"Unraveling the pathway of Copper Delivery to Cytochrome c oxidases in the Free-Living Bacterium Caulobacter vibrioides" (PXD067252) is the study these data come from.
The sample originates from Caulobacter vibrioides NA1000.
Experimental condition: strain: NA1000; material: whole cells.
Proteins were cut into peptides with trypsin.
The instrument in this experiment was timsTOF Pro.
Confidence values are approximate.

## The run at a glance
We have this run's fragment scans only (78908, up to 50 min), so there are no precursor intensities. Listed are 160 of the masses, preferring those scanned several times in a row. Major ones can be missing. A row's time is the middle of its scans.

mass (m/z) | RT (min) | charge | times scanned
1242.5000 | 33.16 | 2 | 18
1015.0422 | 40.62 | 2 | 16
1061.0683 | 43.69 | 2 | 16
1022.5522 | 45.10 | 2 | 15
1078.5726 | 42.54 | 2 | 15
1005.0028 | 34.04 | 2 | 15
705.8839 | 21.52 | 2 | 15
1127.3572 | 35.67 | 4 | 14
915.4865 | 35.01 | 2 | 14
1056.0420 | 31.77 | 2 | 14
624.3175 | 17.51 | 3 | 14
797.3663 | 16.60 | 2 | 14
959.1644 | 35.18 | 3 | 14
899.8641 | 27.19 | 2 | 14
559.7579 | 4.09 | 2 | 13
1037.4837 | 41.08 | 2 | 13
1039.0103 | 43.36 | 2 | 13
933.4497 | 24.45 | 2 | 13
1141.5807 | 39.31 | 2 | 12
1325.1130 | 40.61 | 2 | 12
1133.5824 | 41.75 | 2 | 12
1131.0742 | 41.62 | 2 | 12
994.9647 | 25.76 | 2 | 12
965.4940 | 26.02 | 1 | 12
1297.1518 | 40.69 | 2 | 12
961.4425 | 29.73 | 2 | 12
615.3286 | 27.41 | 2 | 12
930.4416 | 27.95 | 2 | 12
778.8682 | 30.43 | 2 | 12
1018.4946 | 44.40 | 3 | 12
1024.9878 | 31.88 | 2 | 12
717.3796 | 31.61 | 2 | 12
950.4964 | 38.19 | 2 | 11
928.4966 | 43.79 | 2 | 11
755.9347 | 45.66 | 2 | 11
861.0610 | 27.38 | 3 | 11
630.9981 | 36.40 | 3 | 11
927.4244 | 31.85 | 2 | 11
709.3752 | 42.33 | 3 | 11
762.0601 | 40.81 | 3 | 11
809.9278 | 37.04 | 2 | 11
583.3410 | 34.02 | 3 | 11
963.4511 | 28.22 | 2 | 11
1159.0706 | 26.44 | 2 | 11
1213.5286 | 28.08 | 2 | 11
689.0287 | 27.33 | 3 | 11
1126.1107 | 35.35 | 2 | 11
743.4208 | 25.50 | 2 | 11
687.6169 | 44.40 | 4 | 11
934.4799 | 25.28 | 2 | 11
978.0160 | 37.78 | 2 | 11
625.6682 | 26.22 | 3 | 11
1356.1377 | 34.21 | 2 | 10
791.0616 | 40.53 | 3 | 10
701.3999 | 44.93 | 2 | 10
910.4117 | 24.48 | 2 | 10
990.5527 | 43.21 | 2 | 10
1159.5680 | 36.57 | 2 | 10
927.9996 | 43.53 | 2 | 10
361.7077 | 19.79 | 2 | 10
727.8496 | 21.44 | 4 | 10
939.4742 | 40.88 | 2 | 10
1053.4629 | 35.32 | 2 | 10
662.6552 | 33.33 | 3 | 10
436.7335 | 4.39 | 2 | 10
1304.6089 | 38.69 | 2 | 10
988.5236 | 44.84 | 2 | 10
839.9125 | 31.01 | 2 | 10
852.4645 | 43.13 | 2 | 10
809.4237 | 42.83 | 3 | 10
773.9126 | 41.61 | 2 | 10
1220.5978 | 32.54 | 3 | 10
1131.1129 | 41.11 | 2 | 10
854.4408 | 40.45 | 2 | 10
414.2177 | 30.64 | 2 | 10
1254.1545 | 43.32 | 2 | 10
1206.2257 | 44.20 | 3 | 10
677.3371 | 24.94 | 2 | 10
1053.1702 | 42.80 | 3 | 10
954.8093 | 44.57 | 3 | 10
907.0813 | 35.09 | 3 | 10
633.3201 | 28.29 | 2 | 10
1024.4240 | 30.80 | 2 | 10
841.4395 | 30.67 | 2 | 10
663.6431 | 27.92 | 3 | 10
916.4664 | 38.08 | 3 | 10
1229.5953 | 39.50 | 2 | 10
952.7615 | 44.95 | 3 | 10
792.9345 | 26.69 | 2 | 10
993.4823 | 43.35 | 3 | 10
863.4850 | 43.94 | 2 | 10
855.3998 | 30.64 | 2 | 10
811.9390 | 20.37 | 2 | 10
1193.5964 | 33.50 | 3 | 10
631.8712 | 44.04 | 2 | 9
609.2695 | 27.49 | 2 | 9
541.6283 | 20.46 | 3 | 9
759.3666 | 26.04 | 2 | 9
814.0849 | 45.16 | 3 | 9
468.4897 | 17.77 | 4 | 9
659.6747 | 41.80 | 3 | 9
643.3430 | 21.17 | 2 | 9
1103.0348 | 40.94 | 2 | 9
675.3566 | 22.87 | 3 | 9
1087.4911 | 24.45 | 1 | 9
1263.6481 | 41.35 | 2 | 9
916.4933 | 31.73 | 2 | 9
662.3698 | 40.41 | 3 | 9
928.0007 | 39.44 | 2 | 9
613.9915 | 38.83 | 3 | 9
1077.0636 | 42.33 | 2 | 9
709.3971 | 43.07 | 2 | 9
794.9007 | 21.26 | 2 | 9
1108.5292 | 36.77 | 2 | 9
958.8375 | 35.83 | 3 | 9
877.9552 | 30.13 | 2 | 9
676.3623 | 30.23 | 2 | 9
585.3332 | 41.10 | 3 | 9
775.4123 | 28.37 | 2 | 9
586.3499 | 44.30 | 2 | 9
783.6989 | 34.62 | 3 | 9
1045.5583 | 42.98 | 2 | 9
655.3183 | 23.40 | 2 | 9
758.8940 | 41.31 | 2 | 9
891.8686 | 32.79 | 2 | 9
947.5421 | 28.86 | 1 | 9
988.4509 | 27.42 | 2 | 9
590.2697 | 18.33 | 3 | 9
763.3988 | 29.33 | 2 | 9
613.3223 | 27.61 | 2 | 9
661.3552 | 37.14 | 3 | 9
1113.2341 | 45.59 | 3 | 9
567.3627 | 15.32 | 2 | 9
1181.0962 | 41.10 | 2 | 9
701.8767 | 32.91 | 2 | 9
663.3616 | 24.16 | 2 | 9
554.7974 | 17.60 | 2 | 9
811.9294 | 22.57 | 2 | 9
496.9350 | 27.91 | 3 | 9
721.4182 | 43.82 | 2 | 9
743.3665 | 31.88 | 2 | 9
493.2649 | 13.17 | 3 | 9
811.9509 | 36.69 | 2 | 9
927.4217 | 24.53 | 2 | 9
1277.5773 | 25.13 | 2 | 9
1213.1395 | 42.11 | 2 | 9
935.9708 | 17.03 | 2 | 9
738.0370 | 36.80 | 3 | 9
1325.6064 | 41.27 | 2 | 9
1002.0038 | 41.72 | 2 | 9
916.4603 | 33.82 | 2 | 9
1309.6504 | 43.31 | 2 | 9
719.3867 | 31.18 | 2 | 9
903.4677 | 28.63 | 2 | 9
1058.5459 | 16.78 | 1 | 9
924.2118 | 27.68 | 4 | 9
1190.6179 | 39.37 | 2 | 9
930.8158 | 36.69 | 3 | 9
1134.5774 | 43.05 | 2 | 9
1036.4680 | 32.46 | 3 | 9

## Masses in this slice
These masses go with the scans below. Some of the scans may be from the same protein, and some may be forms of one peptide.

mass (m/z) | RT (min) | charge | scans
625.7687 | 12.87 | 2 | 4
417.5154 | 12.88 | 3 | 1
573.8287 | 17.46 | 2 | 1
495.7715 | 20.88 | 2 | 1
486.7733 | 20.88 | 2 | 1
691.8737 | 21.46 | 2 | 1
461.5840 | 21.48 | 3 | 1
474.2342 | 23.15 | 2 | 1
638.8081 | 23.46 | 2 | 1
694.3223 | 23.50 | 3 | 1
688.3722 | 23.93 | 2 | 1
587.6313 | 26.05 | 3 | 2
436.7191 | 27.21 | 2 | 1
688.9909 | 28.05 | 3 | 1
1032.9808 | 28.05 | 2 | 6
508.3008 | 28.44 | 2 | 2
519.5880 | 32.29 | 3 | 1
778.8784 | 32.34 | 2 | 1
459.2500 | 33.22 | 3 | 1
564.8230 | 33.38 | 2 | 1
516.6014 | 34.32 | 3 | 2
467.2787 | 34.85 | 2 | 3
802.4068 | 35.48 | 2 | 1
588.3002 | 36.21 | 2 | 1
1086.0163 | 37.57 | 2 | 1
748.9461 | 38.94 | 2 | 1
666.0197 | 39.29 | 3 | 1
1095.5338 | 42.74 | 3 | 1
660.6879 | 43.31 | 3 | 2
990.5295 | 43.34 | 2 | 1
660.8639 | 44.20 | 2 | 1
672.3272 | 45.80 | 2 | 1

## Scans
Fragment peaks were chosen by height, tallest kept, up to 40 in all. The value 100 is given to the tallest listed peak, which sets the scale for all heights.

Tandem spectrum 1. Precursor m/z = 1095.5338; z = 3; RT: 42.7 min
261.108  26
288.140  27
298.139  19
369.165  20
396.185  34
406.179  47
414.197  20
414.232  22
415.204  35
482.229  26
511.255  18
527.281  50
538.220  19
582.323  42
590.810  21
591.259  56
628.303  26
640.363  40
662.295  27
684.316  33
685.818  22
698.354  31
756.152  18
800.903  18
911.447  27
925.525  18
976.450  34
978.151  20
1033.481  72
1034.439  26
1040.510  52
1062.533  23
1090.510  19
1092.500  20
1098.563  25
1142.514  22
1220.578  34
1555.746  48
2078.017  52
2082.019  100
Proposed peptides: unknown

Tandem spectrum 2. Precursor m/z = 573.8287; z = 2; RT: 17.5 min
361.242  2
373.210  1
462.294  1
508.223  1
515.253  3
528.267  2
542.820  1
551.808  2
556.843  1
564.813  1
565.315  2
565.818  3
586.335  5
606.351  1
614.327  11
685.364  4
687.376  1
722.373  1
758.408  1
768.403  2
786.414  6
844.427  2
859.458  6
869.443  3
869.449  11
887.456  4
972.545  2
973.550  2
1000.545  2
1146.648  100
Proposed peptides:
#1 RETGAVATTLK (0.99)
Ions assigned:
361.242  2 y3
373.210  1 internal-VATT
462.294  1 y4
508.223  1 ?
515.253  3 b5
528.267  2 ?
542.820  1 ?
551.808  2 ?
556.843  1 ?
564.813  1 ?
565.315  2 p-NH3^2
565.818  3 ?
586.335  5 a6
606.351  1 ?
614.327  11 b6
685.364  4 b7
687.376  1 ?
722.373  1 ?
758.408  1 ?
768.403  2 b8-H2O
786.414  6 b8
844.427  2 ?
859.458  6 ?
869.443  3 ?
869.449  11 b9-H2O
887.456  4 b9
972.545  2 y10-H2O
973.550  2 y10-H2O M+1
1000.545  2 b10
1146.648  100 p

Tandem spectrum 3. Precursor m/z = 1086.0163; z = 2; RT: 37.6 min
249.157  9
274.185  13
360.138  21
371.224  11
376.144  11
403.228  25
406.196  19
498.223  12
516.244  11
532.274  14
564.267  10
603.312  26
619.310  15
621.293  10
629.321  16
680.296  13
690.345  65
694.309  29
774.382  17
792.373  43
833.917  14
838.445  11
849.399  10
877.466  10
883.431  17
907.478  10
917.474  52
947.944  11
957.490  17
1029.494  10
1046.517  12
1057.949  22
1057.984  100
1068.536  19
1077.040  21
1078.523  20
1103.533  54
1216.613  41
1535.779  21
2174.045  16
Proposed peptides:
#1 IYETEGVYLGEGGLSAEEVR (0.90)
Ions assigned:
249.157  9 a2
274.185  13 y2
360.138  21 internal-ETE
371.224  11 ?
376.144  11 ?
403.228  25 y3
406.196  19 b3
498.223  12 ?
516.244  11 ?
532.274  14 y4
564.267  10 ?
603.312  26 y5
619.310  15 ?
621.293  10 ?
629.321  16 ?
680.296  13 ?
690.345  65 y6
694.309  29 ?
774.382  17 b7-H2O
792.373  43 b7
833.917  14 ?
838.445  11 ?
849.399  10 ?
877.466  10 ?
883.431  17 y17^2
907.478  10 ?
917.474  52 y9
947.944  11 y18^2
957.490  17 ?
1029.494  10 y19^2
1046.517  12 y10
1057.949  22 ?
1057.984  100 ?
1068.536  19 b9
1077.040  21 p-H2O^2
1078.523  20 ?
1103.533  54 y11
1216.613  41 y12
1535.779  21 y15
2174.045  16 ?

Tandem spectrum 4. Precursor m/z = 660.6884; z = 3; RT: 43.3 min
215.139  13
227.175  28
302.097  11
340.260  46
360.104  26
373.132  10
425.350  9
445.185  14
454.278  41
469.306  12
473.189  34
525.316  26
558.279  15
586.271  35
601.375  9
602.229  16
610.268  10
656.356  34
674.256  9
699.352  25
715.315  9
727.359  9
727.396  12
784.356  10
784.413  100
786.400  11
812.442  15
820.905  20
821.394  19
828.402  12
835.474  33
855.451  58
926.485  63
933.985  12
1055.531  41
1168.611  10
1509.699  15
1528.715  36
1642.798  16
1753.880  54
Proposed peptides:
#1 ILIIEDDLEAAGAMAHGLK (0.99)
Ions assigned:
215.139  13 ?
227.175  28 b2
302.097  11 ?
340.260  46 b3
360.104  26 internal-EDD
373.132  10 ?
425.350  9 ?
445.185  14 ?
454.278  41 y4
469.306  12 internal-LIIE
473.189  34 internal-IEDD
525.316  26 y5
558.279  15 ?
586.271  35 ?
601.375  9 ?
602.229  16 ?
610.268  10 ?
656.356  34 y6
674.256  9 ?
699.352  25 ?
715.315  9 ?
727.359  9 ?
727.396  12 y7
784.356  10 ?
784.413  100 y8
786.400  11 ?
812.442  15 b7
820.905  20 y16^2
821.394  19 ?
828.402  12 ?
835.474  33 ?
855.451  58 y9
926.485  63 y10
933.985  12 y18^2
1055.531  41 y11
1168.611  10 y12
1509.699  15 y15-H2O
1528.715  36 ?
1642.798  16 ?
1753.880  54 y17

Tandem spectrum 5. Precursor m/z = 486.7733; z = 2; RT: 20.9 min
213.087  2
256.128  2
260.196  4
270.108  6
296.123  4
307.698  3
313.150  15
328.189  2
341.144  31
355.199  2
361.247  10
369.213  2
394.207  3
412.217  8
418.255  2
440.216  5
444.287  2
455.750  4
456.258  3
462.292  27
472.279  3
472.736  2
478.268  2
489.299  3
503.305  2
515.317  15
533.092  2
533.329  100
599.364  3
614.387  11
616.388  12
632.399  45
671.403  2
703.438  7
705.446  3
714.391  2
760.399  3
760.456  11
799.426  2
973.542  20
Compared with scan 2, this peptide measures about 174.11 Da lighter. Shared peaks include that scan's y3 and y4. Moved by the same mass: scan 2's b5 to 341.144 (b4 here), b6 to 440.216 (b5 here).
Proposed peptides:
#1 (-18.01)-ETGAVATTLK (0.75)
Ions assigned:
213.087  2 b2
256.128  2 ?
260.196  4 y2
270.108  6 b3
296.123  4 ?
307.698  3 y6-H2O^2
313.150  15 a4
328.189  2 ?
341.144  31 b4
355.199  2 ?
361.247  10 y3
369.213  2 ?
394.207  3 ?
412.217  8 a5
418.255  2 ?
440.216  5 b5
444.287  2 y4-H2O
455.750  4 ?
456.258  3 ?
462.292  27 y4
472.279  3 ?
472.736  2 ?
478.268  2 ?
489.299  3 ?
503.305  2 ?
515.317  15 y5-H2O
533.092  2 ?
533.329  100 y5
599.364  3 ?
614.387  11 y6-H2O
616.388  12 ?
632.399  45 y6
671.403  2 ?
703.438  7 y7
705.446  3 ?
714.391  2 ?
760.399  3 ?
760.456  11 y8
799.426  2 ?
973.542  20 ?

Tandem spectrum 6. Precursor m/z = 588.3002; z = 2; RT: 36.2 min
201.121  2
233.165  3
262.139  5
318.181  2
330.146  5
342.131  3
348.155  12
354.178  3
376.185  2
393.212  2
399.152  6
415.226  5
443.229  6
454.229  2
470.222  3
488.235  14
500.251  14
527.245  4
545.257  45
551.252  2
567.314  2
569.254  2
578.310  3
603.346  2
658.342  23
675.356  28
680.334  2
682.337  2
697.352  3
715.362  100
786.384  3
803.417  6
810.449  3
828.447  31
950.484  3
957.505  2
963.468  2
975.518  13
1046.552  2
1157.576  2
Proposed peptides:
#1 EAFLGLGPEDK (0.99)
Ions assigned:
201.121  2 ?
233.165  3 ?
262.139  5 y2
318.181  2 internal-FLG
330.146  5 b3-H2O
342.131  3 internal-PED
348.155  12 b3
354.178  3 ?
376.185  2 ?
393.212  2 ?
399.152  6 internal-GPED
415.226  5 ?
443.229  6 b4-H2O
454.229  2 ?
470.222  3 y4-H2O
488.235  14 y4
500.251  14 b5-H2O
527.245  4 y5-H2O
545.257  45 y5
551.252  2 ?
567.314  2 ?
569.254  2 ?
578.310  3 ?
603.346  2 ?
658.342  23 y6
675.356  28 ?
680.334  2 ?
682.337  2 ?
697.352  3 y7-H2O
715.362  100 y7
786.384  3 ?
803.417  6 ?
810.449  3 ?
828.447  31 y8
950.484  3 ?
957.505  2 y9-H2O
963.468  2 ?
975.518  13 y9
1046.552  2 y10
1157.576  2 ?

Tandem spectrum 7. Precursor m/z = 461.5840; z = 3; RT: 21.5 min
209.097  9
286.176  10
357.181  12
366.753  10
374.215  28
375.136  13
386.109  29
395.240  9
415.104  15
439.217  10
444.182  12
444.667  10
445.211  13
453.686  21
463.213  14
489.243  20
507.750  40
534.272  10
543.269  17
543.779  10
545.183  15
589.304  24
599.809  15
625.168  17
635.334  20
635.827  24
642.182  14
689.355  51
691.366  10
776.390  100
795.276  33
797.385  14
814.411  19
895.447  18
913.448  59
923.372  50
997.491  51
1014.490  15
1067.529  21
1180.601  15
Proposed peptides:
#1 IALATHSTVDAQR (0.99)
Ions assigned:
209.097  9 ?
286.176  10 internal-LAT
357.181  12 y3-NH3
366.753  10 ?
374.215  28 y3
375.136  13 ?
386.109  29 ?
395.240  9 ?
415.104  15 ?
439.217  10 ?
444.182  12 ?
444.667  10 ?
445.211  13 ?
453.686  21 ?
463.213  14 ?
489.243  20 y4
507.750  40 y9^2
534.272  10 y10-H2O^2
543.269  17 y10^2
543.779  10 ?
545.183  15 ?
589.304  24 ?
599.809  15 y11^2
625.168  17 ?
635.334  20 y12^2
635.827  24 ?
642.182  14 ?
689.355  51 y6
691.366  10 ?
776.390  100 y7
795.276  33 ?
797.385  14 ?
814.411  19 ?
895.447  18 y8-H2O
913.448  59 y8
923.372  50 ?
997.491  51 ?
1014.490  15 y9
1067.529  21 y10-H2O
1180.601  15 y11-H2O

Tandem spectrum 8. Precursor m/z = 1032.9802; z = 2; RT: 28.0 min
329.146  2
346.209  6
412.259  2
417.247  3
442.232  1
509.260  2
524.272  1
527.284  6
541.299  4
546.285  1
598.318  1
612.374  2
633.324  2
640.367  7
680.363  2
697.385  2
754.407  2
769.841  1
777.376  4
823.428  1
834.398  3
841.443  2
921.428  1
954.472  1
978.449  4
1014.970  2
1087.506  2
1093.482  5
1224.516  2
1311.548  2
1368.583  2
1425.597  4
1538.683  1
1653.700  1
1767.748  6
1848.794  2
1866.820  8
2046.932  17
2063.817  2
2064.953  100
Proposed peptides:
#1 VVVNDLGGSMDGSGGSSEAAQK (0.99)
Ions assigned:
329.146  2 internal-VND
346.209  6 y3
412.259  2 b4
417.247  3 y4
442.232  1 internal-VNDL
509.260  2 ?
524.272  1 ?
527.284  6 b5
541.299  4 ?
546.285  1 y5
598.318  1 ?
612.374  2 a6
633.324  2 y6
640.367  7 b6
680.363  2 b7-NH3
697.385  2 b7
754.407  2 b8
769.841  1 y17^2
777.376  4 y8
823.428  1 b9-H2O
834.398  3 y9
841.443  2 b9
921.428  1 y10
954.472  1 b10-H2O
978.449  4 y11
1014.970  2 ?
1087.506  2 b11
1093.482  5 y12
1224.516  2 y13
1311.548  2 y14
1368.583  2 y15
1425.597  4 y16
1538.683  1 y17
1653.700  1 y18
1767.748  6 y19
1848.794  2 y20-H2O
1866.820  8 y20
2046.932  17 ?
2063.817  2 ?
2064.953  100 p

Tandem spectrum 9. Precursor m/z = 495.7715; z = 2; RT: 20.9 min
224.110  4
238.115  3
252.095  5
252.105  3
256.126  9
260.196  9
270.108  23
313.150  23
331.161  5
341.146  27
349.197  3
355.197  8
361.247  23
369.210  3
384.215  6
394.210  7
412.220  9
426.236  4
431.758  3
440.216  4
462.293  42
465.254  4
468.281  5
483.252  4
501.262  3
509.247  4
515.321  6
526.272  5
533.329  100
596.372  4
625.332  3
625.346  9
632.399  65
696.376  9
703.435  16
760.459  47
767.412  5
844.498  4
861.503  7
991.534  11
Proposed peptides:
#1 ETGAVATTLK (0.90)
Ions assigned:
224.110  4 ?
238.115  3 ?
252.095  5 ?
252.105  3 ?
256.126  9 ?
260.196  9 y2
270.108  23 b3-H2O
313.150  23 ?
331.161  5 ?
341.146  27 b4-H2O
349.197  3 ?
355.197  8 ?
361.247  23 y3
369.210  3 ?
384.215  6 ?
394.210  7 ?
412.220  9 ?
426.236  4 ?
431.758  3 ?
440.216  4 b5-H2O
462.293  42 y4
465.254  4 ?
468.281  5 ?
483.252  4 ?
501.262  3 ?
509.247  4 ?
515.321  6 y5-H2O
526.272  5 ?
533.329  100 y5
596.372  4 ?
625.332  3 ?
625.346  9 ?
632.399  65 y6
696.376  9 ?
703.435  16 y7
760.459  47 y8
767.412  5 ?
844.498  4 ?
861.503  7 y9
991.534  11 ?

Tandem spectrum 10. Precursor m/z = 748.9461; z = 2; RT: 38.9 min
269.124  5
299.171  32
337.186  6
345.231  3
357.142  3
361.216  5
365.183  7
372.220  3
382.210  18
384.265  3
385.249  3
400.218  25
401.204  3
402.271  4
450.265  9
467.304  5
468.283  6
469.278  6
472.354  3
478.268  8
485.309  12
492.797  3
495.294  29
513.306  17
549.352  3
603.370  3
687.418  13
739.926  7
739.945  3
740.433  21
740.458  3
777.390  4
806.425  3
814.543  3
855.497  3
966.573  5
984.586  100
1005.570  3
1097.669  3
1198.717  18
Proposed peptides:
#1 LGQTLPTVNVISVR (0.90)
Ions assigned:
269.124  5 ?
299.171  32 b3
337.186  6 ?
345.231  3 ?
357.142  3 ?
361.216  5 y3
365.183  7 ?
372.220  3 ?
382.210  18 b4-H2O
384.265  3 ?
385.249  3 ?
400.218  25 b4
401.204  3 ?
402.271  4 ?
450.265  9 ?
467.304  5 ?
468.283  6 ?
469.278  6 ?
472.354  3 ?
478.268  8 ?
485.309  12 a5
492.797  3 y9^2
495.294  29 b5-H2O
513.306  17 b5
549.352  3 ?
603.370  3 ?
687.418  13 y6
739.926  7 ?
739.945  3 p-H2O^2
740.433  21 p-NH3^2
740.458  3 ?
777.390  4 ?
806.425  3 ?
814.543  3 ?
855.497  3 ?
966.573  5 y9-H2O
984.586  100 y9
1005.570  3 b10-H2O
1097.669  3 y10
1198.717  18 y11

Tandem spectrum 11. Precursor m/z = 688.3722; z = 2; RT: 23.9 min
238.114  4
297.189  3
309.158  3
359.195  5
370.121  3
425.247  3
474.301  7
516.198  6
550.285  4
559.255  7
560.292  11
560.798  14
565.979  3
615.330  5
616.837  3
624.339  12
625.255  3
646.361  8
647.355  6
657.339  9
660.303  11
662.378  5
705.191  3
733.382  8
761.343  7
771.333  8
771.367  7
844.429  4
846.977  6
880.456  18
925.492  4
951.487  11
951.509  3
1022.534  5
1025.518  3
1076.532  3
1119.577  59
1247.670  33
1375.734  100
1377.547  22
Proposed peptides:
#1 GAKPAAFSGDVVTR (0.99)
Ions assigned:
238.114  4 ?
297.189  3 ?
309.158  3 ?
359.195  5 ?
370.121  3 ?
425.247  3 b5
474.301  7 y4
516.198  6 ?
550.285  4 ?
559.255  7 ?
560.292  11 y11^2
560.798  14 y11^2 M+1
565.979  3 ?
615.330  5 y12-H2O^2
616.837  3 ?
624.339  12 y12^2
625.255  3 ?
646.361  8 ?
647.355  6 ?
657.339  9 ?
660.303  11 ?
662.378  5 ?
705.191  3 ?
733.382  8 y7
761.343  7 ?
771.333  8 ?
771.367  7 ?
844.429  4 ?
846.977  6 ?
880.456  18 y8
925.492  4 ?
951.487  11 y9
951.509  3 ?
1022.534  5 y10
1025.518  3 ?
1076.532  3 ?
1119.577  59 y11
1247.670  33 y12
1375.734  100 p
1377.547  22 ?

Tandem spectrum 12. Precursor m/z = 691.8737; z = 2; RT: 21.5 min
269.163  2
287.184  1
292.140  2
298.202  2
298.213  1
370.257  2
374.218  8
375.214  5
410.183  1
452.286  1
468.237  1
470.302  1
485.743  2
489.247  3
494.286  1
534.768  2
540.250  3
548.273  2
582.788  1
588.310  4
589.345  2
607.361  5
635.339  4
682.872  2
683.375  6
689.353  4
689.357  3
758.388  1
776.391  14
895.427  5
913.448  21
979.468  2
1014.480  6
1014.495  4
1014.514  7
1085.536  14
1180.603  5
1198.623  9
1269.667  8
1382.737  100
Same neutral mass as scan 7, in a different charge state and at about the same time. Shared peaks include scan 7's y3, y4, y6, y7, y8, y9 and y12^2.
Proposed peptides:
#1 IALATHSTVDAQR (0.99)
Ions assigned:
269.163  2 ?
287.184  1 ?
292.140  2 ?
298.202  2 ?
298.213  1 b3
370.257  2 ?
374.218  8 y3
375.214  5 ?
410.183  1 ?
452.286  1 b5-H2O
468.237  1 ?
470.302  1 b5
485.743  2 ?
489.247  3 y4
494.286  1 ?
534.768  2 ?
540.250  3 ?
548.273  2 ?
582.788  1 ?
588.310  4 y5
589.345  2 b6-H2O
607.361  5 b6
635.339  4 y12^2
682.872  2 p-H2O^2
683.375  6 ?
689.353  4 ?
689.357  3 y6
758.388  1 y7-H2O
776.391  14 y7
895.427  5 y8-H2O
913.448  21 y8
979.468  2 ?
1014.480  6 ?
1014.495  4 y9
1014.514  7 ?
1085.536  14 y10
1180.603  5 y11-H2O
1198.623  9 y11
1269.667  8 y12
1382.737  100 p

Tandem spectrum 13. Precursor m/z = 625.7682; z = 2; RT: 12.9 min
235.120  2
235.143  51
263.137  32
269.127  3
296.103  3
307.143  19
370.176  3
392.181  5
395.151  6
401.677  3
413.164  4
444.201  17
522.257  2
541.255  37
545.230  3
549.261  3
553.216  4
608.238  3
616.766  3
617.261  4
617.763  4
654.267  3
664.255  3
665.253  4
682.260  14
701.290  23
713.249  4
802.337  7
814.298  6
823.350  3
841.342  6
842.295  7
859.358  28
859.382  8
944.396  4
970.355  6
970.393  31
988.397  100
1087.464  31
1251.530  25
Proposed peptides:
#1 YVEGTC(+57.02)PHC(+57.02)K (0.99)
Ions assigned:
235.120  2 internal-PH
235.143  51 a2
263.137  32 b2
269.127  3 ?
296.103  3 ?
307.143  19 y2
370.176  3 ?
392.181  5 b3
395.151  6 internal-C(+57.02)PH
401.677  3 y6^2
413.164  4 ?
444.201  17 y3
522.257  2 ?
541.255  37 y4
545.230  3 ?
549.261  3 ?
553.216  4 ?
608.238  3 ?
616.766  3 p-H2O^2
617.261  4 p-NH3^2
617.763  4 p-NH3^2 M+1
654.267  3 ?
664.255  3 ?
665.253  4 ?
682.260  14 ?
701.290  23 y5
713.249  4 ?
802.337  7 y6
814.298  6 ?
823.350  3 ?
841.342  6 y7-H2O
842.295  7 ?
859.358  28 y7
859.382  8 ?
944.396  4 b8
970.355  6 ?
970.393  31 y8-H2O
988.397  100 y8
1087.464  31 y9
1251.530  25 ?

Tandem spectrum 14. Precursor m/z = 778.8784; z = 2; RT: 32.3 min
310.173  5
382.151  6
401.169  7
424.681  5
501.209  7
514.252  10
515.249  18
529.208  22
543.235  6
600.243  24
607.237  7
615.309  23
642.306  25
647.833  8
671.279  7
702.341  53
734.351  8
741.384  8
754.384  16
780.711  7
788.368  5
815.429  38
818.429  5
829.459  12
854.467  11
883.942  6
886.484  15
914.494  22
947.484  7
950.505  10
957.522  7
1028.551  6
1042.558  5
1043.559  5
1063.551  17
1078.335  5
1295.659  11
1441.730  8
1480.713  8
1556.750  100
Proposed peptides:
#1 DFHEAAGEVAGAINR (0.90)
Ions assigned:
310.173  5 ?
382.151  6 b3-H2O
401.169  7 ?
424.681  5 ?
501.209  7 a4
514.252  10 ?
515.249  18 ?
529.208  22 b4
543.235  6 ?
600.243  24 b5
607.237  7 ?
615.309  23 ?
642.306  25 ?
647.833  8 y13^2
671.279  7 b6
702.341  53 ?
734.351  8 ?
741.384  8 ?
754.384  16 ?
780.711  7 ?
788.368  5 ?
815.429  38 ?
818.429  5 ?
829.459  12 y8
854.467  11 ?
883.942  6 ?
886.484  15 y9
914.494  22 ?
947.484  7 ?
950.505  10 ?
957.522  7 y10
1028.551  6 y11
1042.558  5 ?
1043.559  5 ?
1063.551  17 ?
1078.335  5 ?
1295.659  11 ?
1441.730  8 y14
1480.713  8 ?
1556.750  100 p
Likely interfering peptide: VVDEAQVLSPDVER [z=2] - 514.252 [b5], 741.384 [b7], 815.429 [y7], 854.467 [b8], 914.494 [y8], 1042.558 [y9]

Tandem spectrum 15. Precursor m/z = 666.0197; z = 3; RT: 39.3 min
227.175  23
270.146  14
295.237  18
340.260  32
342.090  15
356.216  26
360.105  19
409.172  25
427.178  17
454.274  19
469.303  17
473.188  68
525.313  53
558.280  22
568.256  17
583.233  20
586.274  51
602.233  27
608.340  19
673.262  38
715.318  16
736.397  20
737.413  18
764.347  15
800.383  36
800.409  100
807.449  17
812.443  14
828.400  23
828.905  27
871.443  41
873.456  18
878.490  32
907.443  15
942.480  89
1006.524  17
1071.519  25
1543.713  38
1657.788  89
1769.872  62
Compared with scan 4, this peptide measures about 15.99 Da heavier. Shared peaks include scan 4's b2, b3, b7, y4 and y5. Moved by the same mass, divided by the ion's charge: that scan's y8 to 800.409, y9 to 871.443, y10 to 942.480, y11 to 1071.519, y16^2 to 828.905.
Proposed peptides:
#1 ILIIEDDLEAAGAM(+15.99)AHGLK (0.99)
Ions assigned:
227.175  23 b2
270.146  14 ?
295.237  18 ?
340.260  32 b3
342.090  15 internal-EDD-H2O
356.216  26 internal-IIE
360.105  19 internal-EDD
409.172  25 ?
427.178  17 internal-AM(+15.99)AH
454.274  19 y4
469.303  17 internal-LIIE
473.188  68 internal-IEDD
525.313  53 y5
558.280  22 ?
568.256  17 ?
583.233  20 ?
586.274  51 ?
602.233  27 ?
608.340  19 ?
673.262  38 ?
715.318  16 ?
736.397  20 ?
737.413  18 ?
764.347  15 ?
800.383  36 ?
800.409  100 y8
807.449  17 y9-CH4SO
812.443  14 b7
828.400  23 ?
828.905  27 y16^2
871.443  41 y9
873.456  18 ?
878.490  32 ?
907.443  15 ?
942.480  89 y10
1006.524  17 ?
1071.519  25 y11
1543.713  38 y15
1657.788  89 ?
1769.872  62 y17

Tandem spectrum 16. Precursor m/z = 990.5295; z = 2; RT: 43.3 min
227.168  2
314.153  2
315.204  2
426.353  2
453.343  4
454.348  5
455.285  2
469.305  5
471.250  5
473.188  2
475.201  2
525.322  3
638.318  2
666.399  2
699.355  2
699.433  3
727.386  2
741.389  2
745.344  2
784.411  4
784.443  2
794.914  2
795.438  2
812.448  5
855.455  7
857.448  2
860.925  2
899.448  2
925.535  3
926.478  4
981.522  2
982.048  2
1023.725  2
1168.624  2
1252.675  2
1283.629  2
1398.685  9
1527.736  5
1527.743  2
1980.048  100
Same neutral mass as scan 4, in a different charge state and at about the same time. Shared peaks include that scan's b7, y5, y7, y8, y9, y10 and y12.
Proposed peptides:
#1 ILIIEDDLEAAGAMAHGLK (0.99)
Ions assigned:
227.168  2 ?
314.153  2 ?
315.204  2 ?
426.353  2 ?
453.343  4 b4
454.348  5 ?
455.285  2 ?
469.305  5 internal-LIIE
471.250  5 internal-IIED
473.188  2 internal-IEDD
475.201  2 ?
525.322  3 y5
638.318  2 ?
666.399  2 ?
699.355  2 ?
699.433  3 ?
727.386  2 y7
741.389  2 ?
745.344  2 ?
784.411  4 y8
784.443  2 ?
794.914  2 ?
795.438  2 ?
812.448  5 b7
855.455  7 y9
857.448  2 ?
860.925  2 b17^2
899.448  2 ?
925.535  3 b8
926.478  4 y10
981.522  2 p-H2O^2
982.048  2 ?
1023.725  2 ?
1168.624  2 y12
1252.675  2 ?
1283.629  2 y13
1398.685  9 y14
1527.736  5 y15
1527.743  2 ?
1980.048  100 p

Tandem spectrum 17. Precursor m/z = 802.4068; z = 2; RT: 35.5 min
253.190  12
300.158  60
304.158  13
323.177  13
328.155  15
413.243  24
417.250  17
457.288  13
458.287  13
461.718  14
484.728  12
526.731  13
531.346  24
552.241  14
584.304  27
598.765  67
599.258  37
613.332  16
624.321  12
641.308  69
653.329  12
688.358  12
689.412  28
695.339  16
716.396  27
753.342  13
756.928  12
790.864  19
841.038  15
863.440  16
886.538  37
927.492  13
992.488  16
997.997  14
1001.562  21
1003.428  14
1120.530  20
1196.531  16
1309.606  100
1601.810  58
Proposed peptides:
#1 LADLAEQM(+15.99)DAIEIR (0.99)
Ions assigned:
253.190  12 ?
300.158  60 b3
304.158  13 ?
323.177  13 ?
328.155  15 ?
413.243  24 b4
417.250  17 y3
457.288  13 ?
458.287  13 ?
461.718  14 ?
484.728  12 ?
526.731  13 ?
531.346  24 ?
552.241  14 ?
584.304  27 ?
598.765  67 ?
599.258  37 ?
613.332  16 b6
624.321  12 ?
641.308  69 ?
653.329  12 ?
688.358  12 ?
689.412  28 ?
695.339  16 ?
716.396  27 y6
753.342  13 ?
756.928  12 ?
790.864  19 ?
841.038  15 ?
863.440  16 y7
886.538  37 ?
927.492  13 y8-CH4SO
992.488  16 ?
997.997  14 ?
1001.562  21 ?
1003.428  14 b9
1120.530  20 y9
1196.531  16 ?
1309.606  100 ?
1601.810  58 ?

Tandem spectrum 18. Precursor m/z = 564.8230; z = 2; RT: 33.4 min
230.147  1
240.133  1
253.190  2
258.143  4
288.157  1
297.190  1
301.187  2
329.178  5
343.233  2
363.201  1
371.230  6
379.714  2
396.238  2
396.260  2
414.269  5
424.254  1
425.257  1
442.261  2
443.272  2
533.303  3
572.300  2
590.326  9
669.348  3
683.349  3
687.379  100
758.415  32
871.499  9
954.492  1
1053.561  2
Proposed peptides:
#1 SGLLAPGGLTSR (0.99)
Ions assigned:
230.147  1 a3
240.133  1 b3-H2O
253.190  2 ?
258.143  4 b3
288.157  1 ?
297.190  1 ?
301.187  2 ?
329.178  5 ?
343.233  2 a4
363.201  1 y3
371.230  6 b4
379.714  2 y8^2
396.238  2 ?
396.260  2 ?
414.269  5 a5
424.254  1 b5-H2O
425.257  1 ?
442.261  2 b5
443.272  2 ?
533.303  3 y5
572.300  2 ?
590.326  9 y6
669.348  3 ?
683.349  3 ?
687.379  100 y7
758.415  32 y8
871.499  9 y9
954.492  1 ?
1053.561  2 ?

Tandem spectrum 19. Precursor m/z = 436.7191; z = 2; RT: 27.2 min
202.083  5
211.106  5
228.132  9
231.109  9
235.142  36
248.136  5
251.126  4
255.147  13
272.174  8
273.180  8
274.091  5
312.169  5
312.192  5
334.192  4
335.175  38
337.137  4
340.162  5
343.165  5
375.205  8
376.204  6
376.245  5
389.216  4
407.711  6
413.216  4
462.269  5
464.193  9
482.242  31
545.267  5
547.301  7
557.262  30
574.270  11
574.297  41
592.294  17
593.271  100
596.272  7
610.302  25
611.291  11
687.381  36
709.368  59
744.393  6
Proposed peptides:
#1 YVQFMGK (0.99)
Ions assigned:
202.083  5 ?
211.106  5 ?
228.132  9 internal-VQ
231.109  9 ?
235.142  36 a2
248.136  5 ?
251.126  4 ?
255.147  13 ?
272.174  8 ?
273.180  8 ?
274.091  5 ?
312.169  5 ?
312.192  5 ?
334.192  4 ?
335.175  38 y3
337.137  4 ?
340.162  5 ?
343.165  5 ?
375.205  8 internal-VQF
376.204  6 ?
376.245  5 ?
389.216  4 ?
407.711  6 ?
413.216  4 ?
462.269  5 ?
464.193  9 internal-QFMG
482.242  31 y4
545.267  5 ?
547.301  7 ?
557.262  30 ?
574.270  11 ?
574.297  41 ?
592.294  17 ?
593.271  100 y5-NH3
596.272  7 ?
610.302  25 y5
611.291  11 ?
687.381  36 ?
709.368  59 y6
744.393  6 ?

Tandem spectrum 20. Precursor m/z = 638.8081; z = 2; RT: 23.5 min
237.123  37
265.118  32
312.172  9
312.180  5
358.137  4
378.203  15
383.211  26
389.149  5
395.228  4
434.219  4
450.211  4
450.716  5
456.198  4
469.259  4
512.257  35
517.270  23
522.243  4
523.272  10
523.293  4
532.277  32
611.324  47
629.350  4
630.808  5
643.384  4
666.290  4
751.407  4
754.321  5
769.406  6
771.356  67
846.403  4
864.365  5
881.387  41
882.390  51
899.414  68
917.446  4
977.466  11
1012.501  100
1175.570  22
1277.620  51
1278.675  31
Proposed peptides:
#1 TYLQC(+57.02)VEAHR (0.99)
Ions assigned:
237.123  37 a2
265.118  32 b2
312.172  9 ?
312.180  5 y2
358.137  4 ?
378.203  15 b3
383.211  26 y3
389.149  5 internal-C(+57.02)VE
395.228  4 ?
434.219  4 ?
450.211  4 y7^2
450.716  5 y7^2 M+1
456.198  4 ?
469.259  4 ?
512.257  35 y4
517.270  23 ?
522.243  4 ?
523.272  10 ?
523.293  4 ?
532.277  32 ?
611.324  47 y5
629.350  4 ?
630.808  5 ?
643.384  4 ?
666.290  4 b5
751.407  4 ?
754.321  5 y6-NH3
769.406  6 ?
771.356  67 y6
846.403  4 ?
864.365  5 ?
881.387  41 ?
882.390  51 y7-NH3
899.414  68 y7
917.446  4 ?
977.466  11 ?
1012.501  100 y8
1175.570  22 y9
1277.620  51 ?
1278.675  31 ?

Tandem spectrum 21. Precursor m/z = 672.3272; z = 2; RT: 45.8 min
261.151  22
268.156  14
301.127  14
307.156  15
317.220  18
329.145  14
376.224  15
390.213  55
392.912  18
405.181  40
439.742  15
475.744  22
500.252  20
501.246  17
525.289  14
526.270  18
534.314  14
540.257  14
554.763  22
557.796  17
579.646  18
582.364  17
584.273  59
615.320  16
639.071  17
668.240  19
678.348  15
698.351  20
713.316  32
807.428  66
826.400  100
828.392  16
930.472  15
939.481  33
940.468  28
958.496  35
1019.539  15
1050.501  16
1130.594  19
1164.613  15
Proposed peptides:
#1 EFQLLEFMMR (0.90)
Ions assigned:
261.151  22 ?
268.156  14 ?
301.127  14 ?
307.156  15 ?
317.220  18 ?
329.145  14 ?
376.224  15 ?
390.213  55 ?
392.912  18 ?
405.181  40 b3
439.742  15 ?
475.744  22 ?
500.252  20 b4-H2O
501.246  17 ?
525.289  14 ?
526.270  18 ?
534.314  14 ?
540.257  14 ?
554.763  22 ?
557.796  17 ?
579.646  18 ?
582.364  17 ?
584.273  59 y4
615.320  16 ?
639.071  17 ?
668.240  19 ?
678.348  15 ?
698.351  20 ?
713.316  32 y5
807.428  66 ?
826.400  100 y6
828.392  16 ?
930.472  15 ?
939.481  33 y7
940.468  28 ?
958.496  35 ?
1019.539  15 ?
1050.501  16 ?
1130.594  19 ?
1164.613  15 ?

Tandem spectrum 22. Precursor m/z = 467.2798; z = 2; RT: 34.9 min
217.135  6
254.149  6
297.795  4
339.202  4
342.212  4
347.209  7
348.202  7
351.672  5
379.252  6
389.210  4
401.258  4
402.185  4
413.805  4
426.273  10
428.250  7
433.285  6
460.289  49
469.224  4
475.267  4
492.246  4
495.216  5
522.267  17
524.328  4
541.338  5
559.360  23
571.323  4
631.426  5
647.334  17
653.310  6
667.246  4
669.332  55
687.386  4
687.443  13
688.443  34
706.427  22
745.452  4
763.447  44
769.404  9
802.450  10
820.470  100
Proposed peptides:
#1 LGGFVTAIR (0.99)
Ions assigned:
217.135  6 ?
254.149  6 ?
297.795  4 ?
339.202  4 ?
342.212  4 y3-NH3
347.209  7 ?
348.202  7 ?
351.672  5 ?
379.252  6 ?
389.210  4 ?
401.258  4 ?
402.185  4 ?
413.805  4 ?
426.273  10 ?
428.250  7 ?
433.285  6 ?
460.289  49 y4
469.224  4 ?
475.267  4 ?
492.246  4 ?
495.216  5 ?
522.267  17 ?
524.328  4 ?
541.338  5 ?
559.360  23 y5
571.323  4 ?
631.426  5 ?
647.334  17 ?
653.310  6 ?
667.246  4 ?
669.332  55 ?
687.386  4 ?
687.443  13 ?
688.443  34 ?
706.427  22 y6
745.452  4 ?
763.447  44 y7
769.404  9 ?
802.450  10 ?
820.470  100 y8

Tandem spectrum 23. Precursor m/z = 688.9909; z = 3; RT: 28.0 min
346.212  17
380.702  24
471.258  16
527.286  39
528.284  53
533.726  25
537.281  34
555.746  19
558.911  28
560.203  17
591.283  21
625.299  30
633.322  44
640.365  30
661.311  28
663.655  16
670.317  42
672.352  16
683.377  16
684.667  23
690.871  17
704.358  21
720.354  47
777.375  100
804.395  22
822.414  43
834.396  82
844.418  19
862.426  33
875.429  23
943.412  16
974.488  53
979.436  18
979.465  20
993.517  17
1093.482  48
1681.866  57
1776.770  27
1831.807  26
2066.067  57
The same neutral mass as scan 8, at another charge and at about the same time. Shared peaks include scan 8's b5, b6, y3, y6, y8, y9 and y12.
Proposed peptides:
#1 VVVNDLGGSMDGSGGSSEAAQK (0.90)
Ions assigned:
346.212  17 y3
380.702  24 ?
471.258  16 ?
527.286  39 b5
528.284  53 y5-H2O
533.726  25 ?
537.281  34 ?
555.746  19 ?
558.911  28 ?
560.203  17 ?
591.283  21 ?
625.299  30 ?
633.322  44 y6
640.365  30 b6
661.311  28 ?
663.655  16 ?
670.317  42 ?
672.352  16 ?
683.377  16 ?
684.667  23 ?
690.871  17 ?
704.358  21 ?
720.354  47 y7
777.375  100 y8
804.395  22 ?
822.414  43 ?
834.396  82 y9
844.418  19 ?
862.426  33 ?
875.429  23 ?
943.412  16 ?
974.488  53 ?
979.436  18 ?
979.465  20 ?
993.517  17 ?
1093.482  48 y12
1681.866  57 ?
1776.770  27 ?
1831.807  26 ?
2066.067  57 ?

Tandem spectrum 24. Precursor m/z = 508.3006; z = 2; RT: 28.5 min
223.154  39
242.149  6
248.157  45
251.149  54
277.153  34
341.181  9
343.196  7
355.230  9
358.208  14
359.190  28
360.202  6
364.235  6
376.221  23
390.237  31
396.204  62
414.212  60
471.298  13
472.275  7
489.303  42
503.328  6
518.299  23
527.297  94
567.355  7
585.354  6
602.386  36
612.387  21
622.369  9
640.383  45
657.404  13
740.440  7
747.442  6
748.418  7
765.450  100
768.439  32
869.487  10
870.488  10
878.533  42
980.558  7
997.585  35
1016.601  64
Proposed peptides:
#1 HLYLLQTK (0.99)
Ions assigned:
223.154  39 a2
242.149  6 internal-LQ
248.157  45 y2
251.149  54 b2
277.153  34 internal-LY
341.181  9 ?
343.196  7 internal-LQT
355.230  9 internal-LLQ
358.208  14 y3-H2O
359.190  28 y3-NH3
360.202  6 ?
364.235  6 ?
376.221  23 y3
390.237  31 internal-LYL
396.204  62 b3-H2O
414.212  60 b3
471.298  13 ?
472.275  7 y4-NH3
489.303  42 y4
503.328  6 ?
518.299  23 internal-YLLQ
527.297  94 b4
567.355  7 ?
585.354  6 ?
602.386  36 y5
612.387  21 a5
622.369  9 b5-H2O
640.383  45 b5
657.404  13 ?
740.440  7 a6
747.442  6 y6-H2O
748.418  7 y6-NH3
765.450  100 y6
768.439  32 b6
869.487  10 b7
870.488  10 b7 M+1
878.533  42 y7
980.558  7 ?
997.585  35 ?
1016.601  64 ?

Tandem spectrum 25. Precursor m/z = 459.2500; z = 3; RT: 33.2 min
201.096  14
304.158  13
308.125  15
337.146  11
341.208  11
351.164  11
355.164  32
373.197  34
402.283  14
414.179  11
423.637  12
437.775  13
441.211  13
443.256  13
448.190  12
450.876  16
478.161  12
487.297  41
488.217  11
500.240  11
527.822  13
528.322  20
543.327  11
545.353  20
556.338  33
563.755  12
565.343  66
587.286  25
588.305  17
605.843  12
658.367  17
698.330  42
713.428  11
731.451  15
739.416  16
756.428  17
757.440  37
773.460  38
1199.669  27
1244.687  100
Proposed peptides:
#1 MDGVTVVETLRR (0.90)
Ions assigned:
201.096  14 ?
304.158  13 ?
308.125  15 ?
337.146  11 ?
341.208  11 ?
351.164  11 ?
355.164  32 ?
373.197  34 ?
402.283  14 ?
414.179  11 ?
423.637  12 ?
437.775  13 ?
441.211  13 ?
443.256  13 ?
448.190  12 ?
450.876  16 ?
478.161  12 ?
487.297  41 y8^2
488.217  11 ?
500.240  11 ?
527.822  13 y9-H2O^2
528.322  20 y4-NH3
543.327  11 ?
545.353  20 y4
556.338  33 y10-H2O^2
563.755  12 ?
565.343  66 y10^2
587.286  25 ?
588.305  17 ?
605.843  12 ?
658.367  17 ?
698.330  42 ?
713.428  11 ?
731.451  15 ?
739.416  16 ?
756.428  17 y6-NH3
757.440  37 ?
773.460  38 y6
1199.669  27 ?
1244.687  100 y11

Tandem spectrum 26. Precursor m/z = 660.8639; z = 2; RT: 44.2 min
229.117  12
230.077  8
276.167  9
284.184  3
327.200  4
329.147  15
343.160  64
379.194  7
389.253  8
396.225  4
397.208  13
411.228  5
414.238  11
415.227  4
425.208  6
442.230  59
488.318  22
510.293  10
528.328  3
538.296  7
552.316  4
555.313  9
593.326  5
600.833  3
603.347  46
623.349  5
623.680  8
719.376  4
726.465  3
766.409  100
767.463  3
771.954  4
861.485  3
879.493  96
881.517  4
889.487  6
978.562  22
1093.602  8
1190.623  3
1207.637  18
Proposed peptides:
#1 IDNVLYDVLTR (0.99)
Ions assigned:
229.117  12 b2
230.077  8 internal-DN
276.167  9 y2
284.184  3 ?
327.200  4 internal-NVL
329.147  15 internal-DNV
343.160  64 b3
379.194  7 ?
389.253  8 y3
396.225  4 ?
397.208  13 ?
411.228  5 ?
414.238  11 a4
415.227  4 ?
425.208  6 b4-NH3
442.230  59 b4
488.318  22 y4
510.293  10 ?
528.328  3 ?
538.296  7 ?
552.316  4 ?
555.313  9 b5
593.326  5 ?
600.833  3 ?
603.347  46 y5
623.349  5 ?
623.680  8 ?
719.376  4 ?
726.465  3 ?
766.409  100 y6
767.463  3 ?
771.954  4 ?
861.485  3 y7-H2O
879.493  96 y7
881.517  4 ?
889.487  6 ?
978.562  22 y8
1093.602  8 ?
1190.623  3 ?
1207.637  18 y10

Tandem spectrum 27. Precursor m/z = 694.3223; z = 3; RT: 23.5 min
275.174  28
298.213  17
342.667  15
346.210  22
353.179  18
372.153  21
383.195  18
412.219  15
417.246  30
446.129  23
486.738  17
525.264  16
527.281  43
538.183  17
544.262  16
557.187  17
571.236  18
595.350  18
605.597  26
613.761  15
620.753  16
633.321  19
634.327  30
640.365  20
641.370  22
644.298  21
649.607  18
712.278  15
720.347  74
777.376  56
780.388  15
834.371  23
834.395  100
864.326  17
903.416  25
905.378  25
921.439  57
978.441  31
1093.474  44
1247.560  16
Against scan 23, this peptide measures about 15.99 Da heavier. The peaks in common include scan 23's b5, b6, y3, y6, y7, y8, y9 and y12.
Proposed peptides:
#1 VVVNDLGGSM(+15.99)DGSGGSSEAAQK (0.99)
Ions assigned:
275.174  28 y2
298.213  17 b3
342.667  15 ?
346.210  22 y3
353.179  18 ?
372.153  21 ?
383.195  18 ?
412.219  15 ?
417.246  30 y4
446.129  23 ?
486.738  17 ?
525.264  16 ?
527.281  43 b5
538.183  17 ?
544.262  16 ?
557.187  17 ?
571.236  18 ?
595.350  18 ?
605.597  26 ?
613.761  15 ?
620.753  16 y13^2
633.321  19 y6
634.327  30 ?
640.365  20 b6
641.370  22 ?
644.298  21 ?
649.607  18 ?
712.278  15 y16-H2O^2
720.347  74 y7
777.376  56 y8
780.388  15 ?
834.371  23 ?
834.395  100 y9
864.326  17 ?
903.416  25 y10-H2O
905.378  25 ?
921.439  57 y10
978.441  31 y11
1093.474  44 y12
1247.560  16 b13

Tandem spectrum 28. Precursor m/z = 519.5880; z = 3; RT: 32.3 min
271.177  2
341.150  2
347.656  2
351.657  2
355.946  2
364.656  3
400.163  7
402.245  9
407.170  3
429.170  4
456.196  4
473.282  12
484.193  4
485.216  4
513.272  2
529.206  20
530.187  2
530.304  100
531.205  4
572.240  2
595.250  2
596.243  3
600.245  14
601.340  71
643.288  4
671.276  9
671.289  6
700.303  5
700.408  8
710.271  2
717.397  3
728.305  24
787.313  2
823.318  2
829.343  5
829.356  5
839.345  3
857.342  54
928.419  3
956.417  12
Same neutral mass as scan 14, in a different charge state and at about the same time. The peaks in common include that scan's b4, b5 and b6.
Proposed peptides:
#1 DFHEAAGEVAGAINR (0.99)
Ions assigned:
271.177  2 ?
341.150  2 ?
347.656  2 ?
351.657  2 ?
355.946  2 ?
364.656  3 b7^2
400.163  7 b3
402.245  9 y3
407.170  3 ?
429.170  4 b8^2
456.196  4 ?
473.282  12 y4
484.193  4 ?
485.216  4 internal-FHEA
513.272  2 y5-NH3
529.206  20 b4
530.187  2 ?
530.304  100 y5
531.205  4 ?
572.240  2 ?
595.250  2 ?
596.243  3 ?
600.245  14 b5
601.340  71 y6
643.288  4 a6
671.276  9 b6
671.289  6 ?
700.303  5 a7
700.408  8 y7
710.271  2 ?
717.397  3 ?
728.305  24 b7
787.313  2 ?
823.318  2 ?
829.343  5 a8
829.356  5 ?
839.345  3 b8-H2O
857.342  54 b8
928.419  3 a9
956.417  12 b9

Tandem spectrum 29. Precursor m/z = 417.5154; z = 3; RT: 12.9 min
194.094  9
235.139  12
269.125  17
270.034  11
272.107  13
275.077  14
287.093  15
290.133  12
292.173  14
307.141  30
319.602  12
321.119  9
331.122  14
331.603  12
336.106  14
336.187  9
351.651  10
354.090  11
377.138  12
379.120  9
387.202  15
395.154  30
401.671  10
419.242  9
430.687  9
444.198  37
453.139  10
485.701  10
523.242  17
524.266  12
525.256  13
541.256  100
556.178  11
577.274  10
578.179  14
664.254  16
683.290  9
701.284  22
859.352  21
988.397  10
Same neutral mass as scan 13, in a different charge state and at about the same time. Recurring here: scan 13's y2, y3, y4, y5, y6^2, y7 and y8.
Proposed peptides:
#1 YVEGTC(+57.02)PHC(+57.02)K (0.99)
Ions assigned:
194.094  9 ?
235.139  12 a2
269.125  17 ?
270.034  11 ?
272.107  13 ?
275.077  14 ?
287.093  15 ?
290.133  12 ?
292.173  14 ?
307.141  30 y2
319.602  12 ?
321.119  9 ?
331.122  14 ?
331.603  12 ?
336.106  14 ?
336.187  9 ?
351.651  10 ?
354.090  11 ?
377.138  12 ?
379.120  9 ?
387.202  15 ?
395.154  30 ?
401.671  10 y6^2
419.242  9 ?
430.687  9 ?
444.198  37 y3
453.139  10 ?
485.701  10 y8-H2O^2
523.242  17 y4-H2O
524.266  12 ?
525.256  13 ?
541.256  100 y4
556.178  11 ?
577.274  10 ?
578.179  14 ?
664.254  16 ?
683.290  9 ?
701.284  22 y5
859.352  21 y7
988.397  10 y8

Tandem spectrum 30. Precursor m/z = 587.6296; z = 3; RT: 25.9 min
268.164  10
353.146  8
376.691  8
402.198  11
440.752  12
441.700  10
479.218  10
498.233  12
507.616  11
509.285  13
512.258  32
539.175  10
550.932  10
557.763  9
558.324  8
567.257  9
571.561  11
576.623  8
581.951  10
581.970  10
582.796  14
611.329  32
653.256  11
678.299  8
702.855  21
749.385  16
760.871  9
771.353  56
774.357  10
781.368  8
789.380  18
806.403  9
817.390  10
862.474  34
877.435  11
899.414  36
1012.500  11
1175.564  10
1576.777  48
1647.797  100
Compared with scan 20, the neutral mass is about 484.27 Da heavier. Recurring here: that scan's y4, y5, y6, y7, y8 and y9. Moved by the same mass: that scan's b2 to 749.385 (b7 here), b3 to 862.474 (b8 here).
Proposed peptides:
#1 LAGDKTYLQC(+57.02)VEAHR (0.99)
Ions assigned:
268.164  10 ?
353.146  8 ?
376.691  8 ?
402.198  11 internal-GDKT
440.752  12 ?
441.700  10 y7-NH3^2
479.218  10 ?
498.233  12 y8-NH3^2
507.616  11 ?
509.285  13 ?
512.258  32 y4
539.175  10 ?
550.932  10 ?
557.763  9 ?
558.324  8 ?
567.257  9 ?
571.561  11 ?
576.623  8 ?
581.951  10 p-NH3^3
581.970  10 ?
582.796  14 ?
611.329  32 y5
653.256  11 ?
678.299  8 ?
702.855  21 y11^2
749.385  16 b7
760.871  9 ?
771.353  56 y6
774.357  10 ?
781.368  8 ?
789.380  18 ?
806.403  9 ?
817.390  10 ?
862.474  34 b8
877.435  11 ?
899.414  36 y7
1012.500  11 y8
1175.564  10 y9
1576.777  48 y13
1647.797  100 y14

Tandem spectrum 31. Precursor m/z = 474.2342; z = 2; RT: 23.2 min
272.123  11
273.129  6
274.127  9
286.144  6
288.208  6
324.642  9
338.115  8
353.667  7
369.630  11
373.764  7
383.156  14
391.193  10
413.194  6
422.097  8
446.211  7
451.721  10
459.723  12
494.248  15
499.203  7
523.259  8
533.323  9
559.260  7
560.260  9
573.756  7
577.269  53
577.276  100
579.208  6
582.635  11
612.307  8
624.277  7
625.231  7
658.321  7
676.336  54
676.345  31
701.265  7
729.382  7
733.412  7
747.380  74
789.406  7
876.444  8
Proposed peptides:
#1 AEAVWSER (0.98)
Ions assigned:
272.123  11 b3
273.129  6 ?
274.127  9 ?
286.144  6 ?
288.208  6 ?
324.642  9 ?
338.115  8 ?
353.667  7 ?
369.630  11 ?
373.764  7 ?
383.156  14 ?
391.193  10 y3
413.194  6 ?
422.097  8 ?
446.211  7 ?
451.721  10 ?
459.723  12 ?
494.248  15 ?
499.203  7 ?
523.259  8 ?
533.323  9 ?
559.260  7 y4-H2O
560.260  9 ?
573.756  7 ?
577.269  53 ?
577.276  100 y4
579.208  6 ?
582.635  11 ?
612.307  8 ?
624.277  7 ?
625.231  7 ?
658.321  7 y5-H2O
676.336  54 ?
676.345  31 y5
701.265  7 ?
729.382  7 y6-H2O
733.412  7 ?
747.380  74 y6
789.406  7 ?
876.444  8 ?

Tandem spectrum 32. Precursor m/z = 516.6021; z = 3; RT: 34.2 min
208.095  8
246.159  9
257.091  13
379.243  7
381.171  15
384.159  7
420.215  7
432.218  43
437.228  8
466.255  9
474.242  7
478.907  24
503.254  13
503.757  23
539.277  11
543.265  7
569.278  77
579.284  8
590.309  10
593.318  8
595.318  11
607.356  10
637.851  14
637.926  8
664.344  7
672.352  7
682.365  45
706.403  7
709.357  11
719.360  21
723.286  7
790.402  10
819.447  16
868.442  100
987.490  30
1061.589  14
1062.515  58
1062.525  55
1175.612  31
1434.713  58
Proposed peptides:
#1 IC(+57.02)VLGHWLHGEAR (0.99)
Ions assigned:
208.095  8 ?
246.159  9 y2
257.091  13 ?
379.243  7 ?
381.171  15 ?
384.159  7 ?
420.215  7 ?
432.218  43 y4
437.228  8 internal-HWL
466.255  9 ?
474.242  7 ?
478.907  24 y12^3
503.254  13 y8^2
503.757  23 ?
539.277  11 ?
543.265  7 ?
569.278  77 y5
579.284  8 ?
590.309  10 ?
593.318  8 ?
595.318  11 ?
607.356  10 ?
637.851  14 y11^2
637.926  8 ?
664.344  7 y6-H2O
672.352  7 ?
682.365  45 y6
706.403  7 ?
709.357  11 y12-NH3^2
719.360  21 ?
723.286  7 ?
790.402  10 ?
819.447  16 ?
868.442  100 y7
987.490  30 y8-H2O
1061.589  14 ?
1062.515  58 ?
1062.525  55 y9
1175.612  31 y10
1434.713  58 y12

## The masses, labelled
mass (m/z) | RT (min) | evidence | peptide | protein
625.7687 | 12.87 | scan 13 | YVEGTC(+57.02)PHC(+57.02)K | metG
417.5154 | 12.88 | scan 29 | YVEGTC(+57.02)PHC(+57.02)K | metG
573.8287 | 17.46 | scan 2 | RETGAVATTLK | Two-component response regulator (A0A0H3CD88)
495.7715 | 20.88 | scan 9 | ETGAVATTLK | Two-component response regulator (A0A0H3CD88)
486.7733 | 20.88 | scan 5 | (-18.01)-ETGAVATTLK (uncertain) | Two-component response regulator (A0A0H3CD88), if the peptide is right
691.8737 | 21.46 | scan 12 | IALATHSTVDAQR | MCP-signal associated domain protein (A0A0H3C4V2)
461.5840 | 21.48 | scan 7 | IALATHSTVDAQR | MCP-signal associated domain protein (A0A0H3C4V2)
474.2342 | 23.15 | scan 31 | AEAVWSER | Polyketide cyclase-dehydrase/lipid transport protein (A0A0H3C5J0)
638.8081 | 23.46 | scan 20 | TYLQC(+57.02)VEAHR | MCP-signal associated domain protein (A0A0H3C4V2)
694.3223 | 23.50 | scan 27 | VVVNDLGGSM(+15.99)DGSGGSSEAAQK | Short-chain alcohol dehydrogenase (A0A0H3C9R0)
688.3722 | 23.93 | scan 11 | GAKPAAFSGDVVTR | histidine kinase (A0A0H3CBK8)
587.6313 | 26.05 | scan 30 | LAGDKTYLQC(+57.02)VEAHR | MCP-signal associated domain protein (A0A0H3C4V2)
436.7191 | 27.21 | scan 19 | YVQFMGK | metG
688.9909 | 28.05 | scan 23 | VVVNDLGGSMDGSGGSSEAAQK | Short-chain alcohol dehydrogenase (A0A0H3C9R0)
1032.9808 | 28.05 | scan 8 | VVVNDLGGSMDGSGGSSEAAQK | Short-chain alcohol dehydrogenase (A0A0H3C9R0)
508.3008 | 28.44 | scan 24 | HLYLLQTK | metG
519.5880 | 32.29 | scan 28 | DFHEAAGEVAGAINR | MCP-signal associated domain protein (A0A0H3C4V2)
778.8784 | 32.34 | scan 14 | DFHEAAGEVAGAINR | MCP-signal associated domain protein (A0A0H3C4V2)
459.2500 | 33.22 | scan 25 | MDGVTVVETLRR | Two-component response regulator (A0A0H3CD88)
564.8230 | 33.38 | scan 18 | SGLLAPGGLTSR | Oxidoreductase (A0A0H3C977)
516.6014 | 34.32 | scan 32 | IC(+57.02)VLGHWLHGEAR | MCP-signal associated domain protein (A0A0H3C4V2)
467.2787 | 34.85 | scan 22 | LGGFVTAIR | Polyketide cyclase-dehydrase/lipid transport protein (A0A0H3C5J0)
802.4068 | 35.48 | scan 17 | LADLAEQM(+15.99)DAIEIR | metG
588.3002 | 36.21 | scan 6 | EAFLGLGPEDK | YdcF-like family protein (A0A0H3C9H1)
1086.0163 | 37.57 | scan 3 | IYETEGVYLGEGGLSAEEVR | Short-chain alcohol dehydrogenase (A0A0H3C9R0)
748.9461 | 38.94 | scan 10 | LGQTLPTVNVISVR | Oxidoreductase (A0A0H3C977)
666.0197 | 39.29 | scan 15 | ILIIEDDLEAAGAM(+15.99)AHGLK | Two-component response regulator (A0A0H3CD88)
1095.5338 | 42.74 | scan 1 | unknown | -
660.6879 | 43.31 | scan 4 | ILIIEDDLEAAGAMAHGLK | Two-component response regulator (A0A0H3CD88)
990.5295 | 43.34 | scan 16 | ILIIEDDLEAAGAMAHGLK | Two-component response regulator (A0A0H3CD88)
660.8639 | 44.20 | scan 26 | IDNVLYDVLTR | histidine kinase (A0A0H3CBK8)
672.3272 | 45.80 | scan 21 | EFQLLEFMMR | Two-component response regulator (A0A0H3CD88)

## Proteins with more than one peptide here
- Scans 2, 4, 9, 15, 16, 21 and 25: 5 peptides of Two-component response regulator (CCNA_02845, A0A0H3CD88). These scans cover residues 3-21, 57-68, 119-129 and 155-164 of its 223 residues. Scan 5 may belong here too.
- Scans 3, 8, 23 and 27: 2 peptides of Short-chain alcohol dehydrogenase (CCNA_02178, A0A0H3C9R0). These scans cover residues 35-56 and 250-269 of its 301 residues.
- Scans 7, 12, 14, 20, 28, 30 and 32: 5 peptides of MCP-signal associated domain protein (CCNA_00888, A0A0H3C4V2). These scans cover residues 19-31, 37-49 and 52-81 of its 117 residues.
- Scans 10 and 18: 2 peptides of Oxidoreductase (CCNA_01834, A0A0H3C977). These scans cover residues 199-210 and 687-700 of its 840 residues.
- Scans 11 and 26: 2 peptides of histidine kinase (CCNA_03436, A0A0H3CBK8). These scans cover residues 40-50 and 389-402 of its 761 residues.
- Scans 13, 17, 19, 24 and 29: 4 peptides of Methionine--tRNA ligase (metG, B8H5U4). These scans cover residues 138-147, 188-195, 297-303 and 438-451 of its 569 residues.
- Scans 22 and 31: 2 peptides of Polyketide cyclase-dehydrase/lipid transport protein (CCNA_00493, A0A0H3C5J0). These scans cover residues 82-90 and 141-148 of its 153 residues.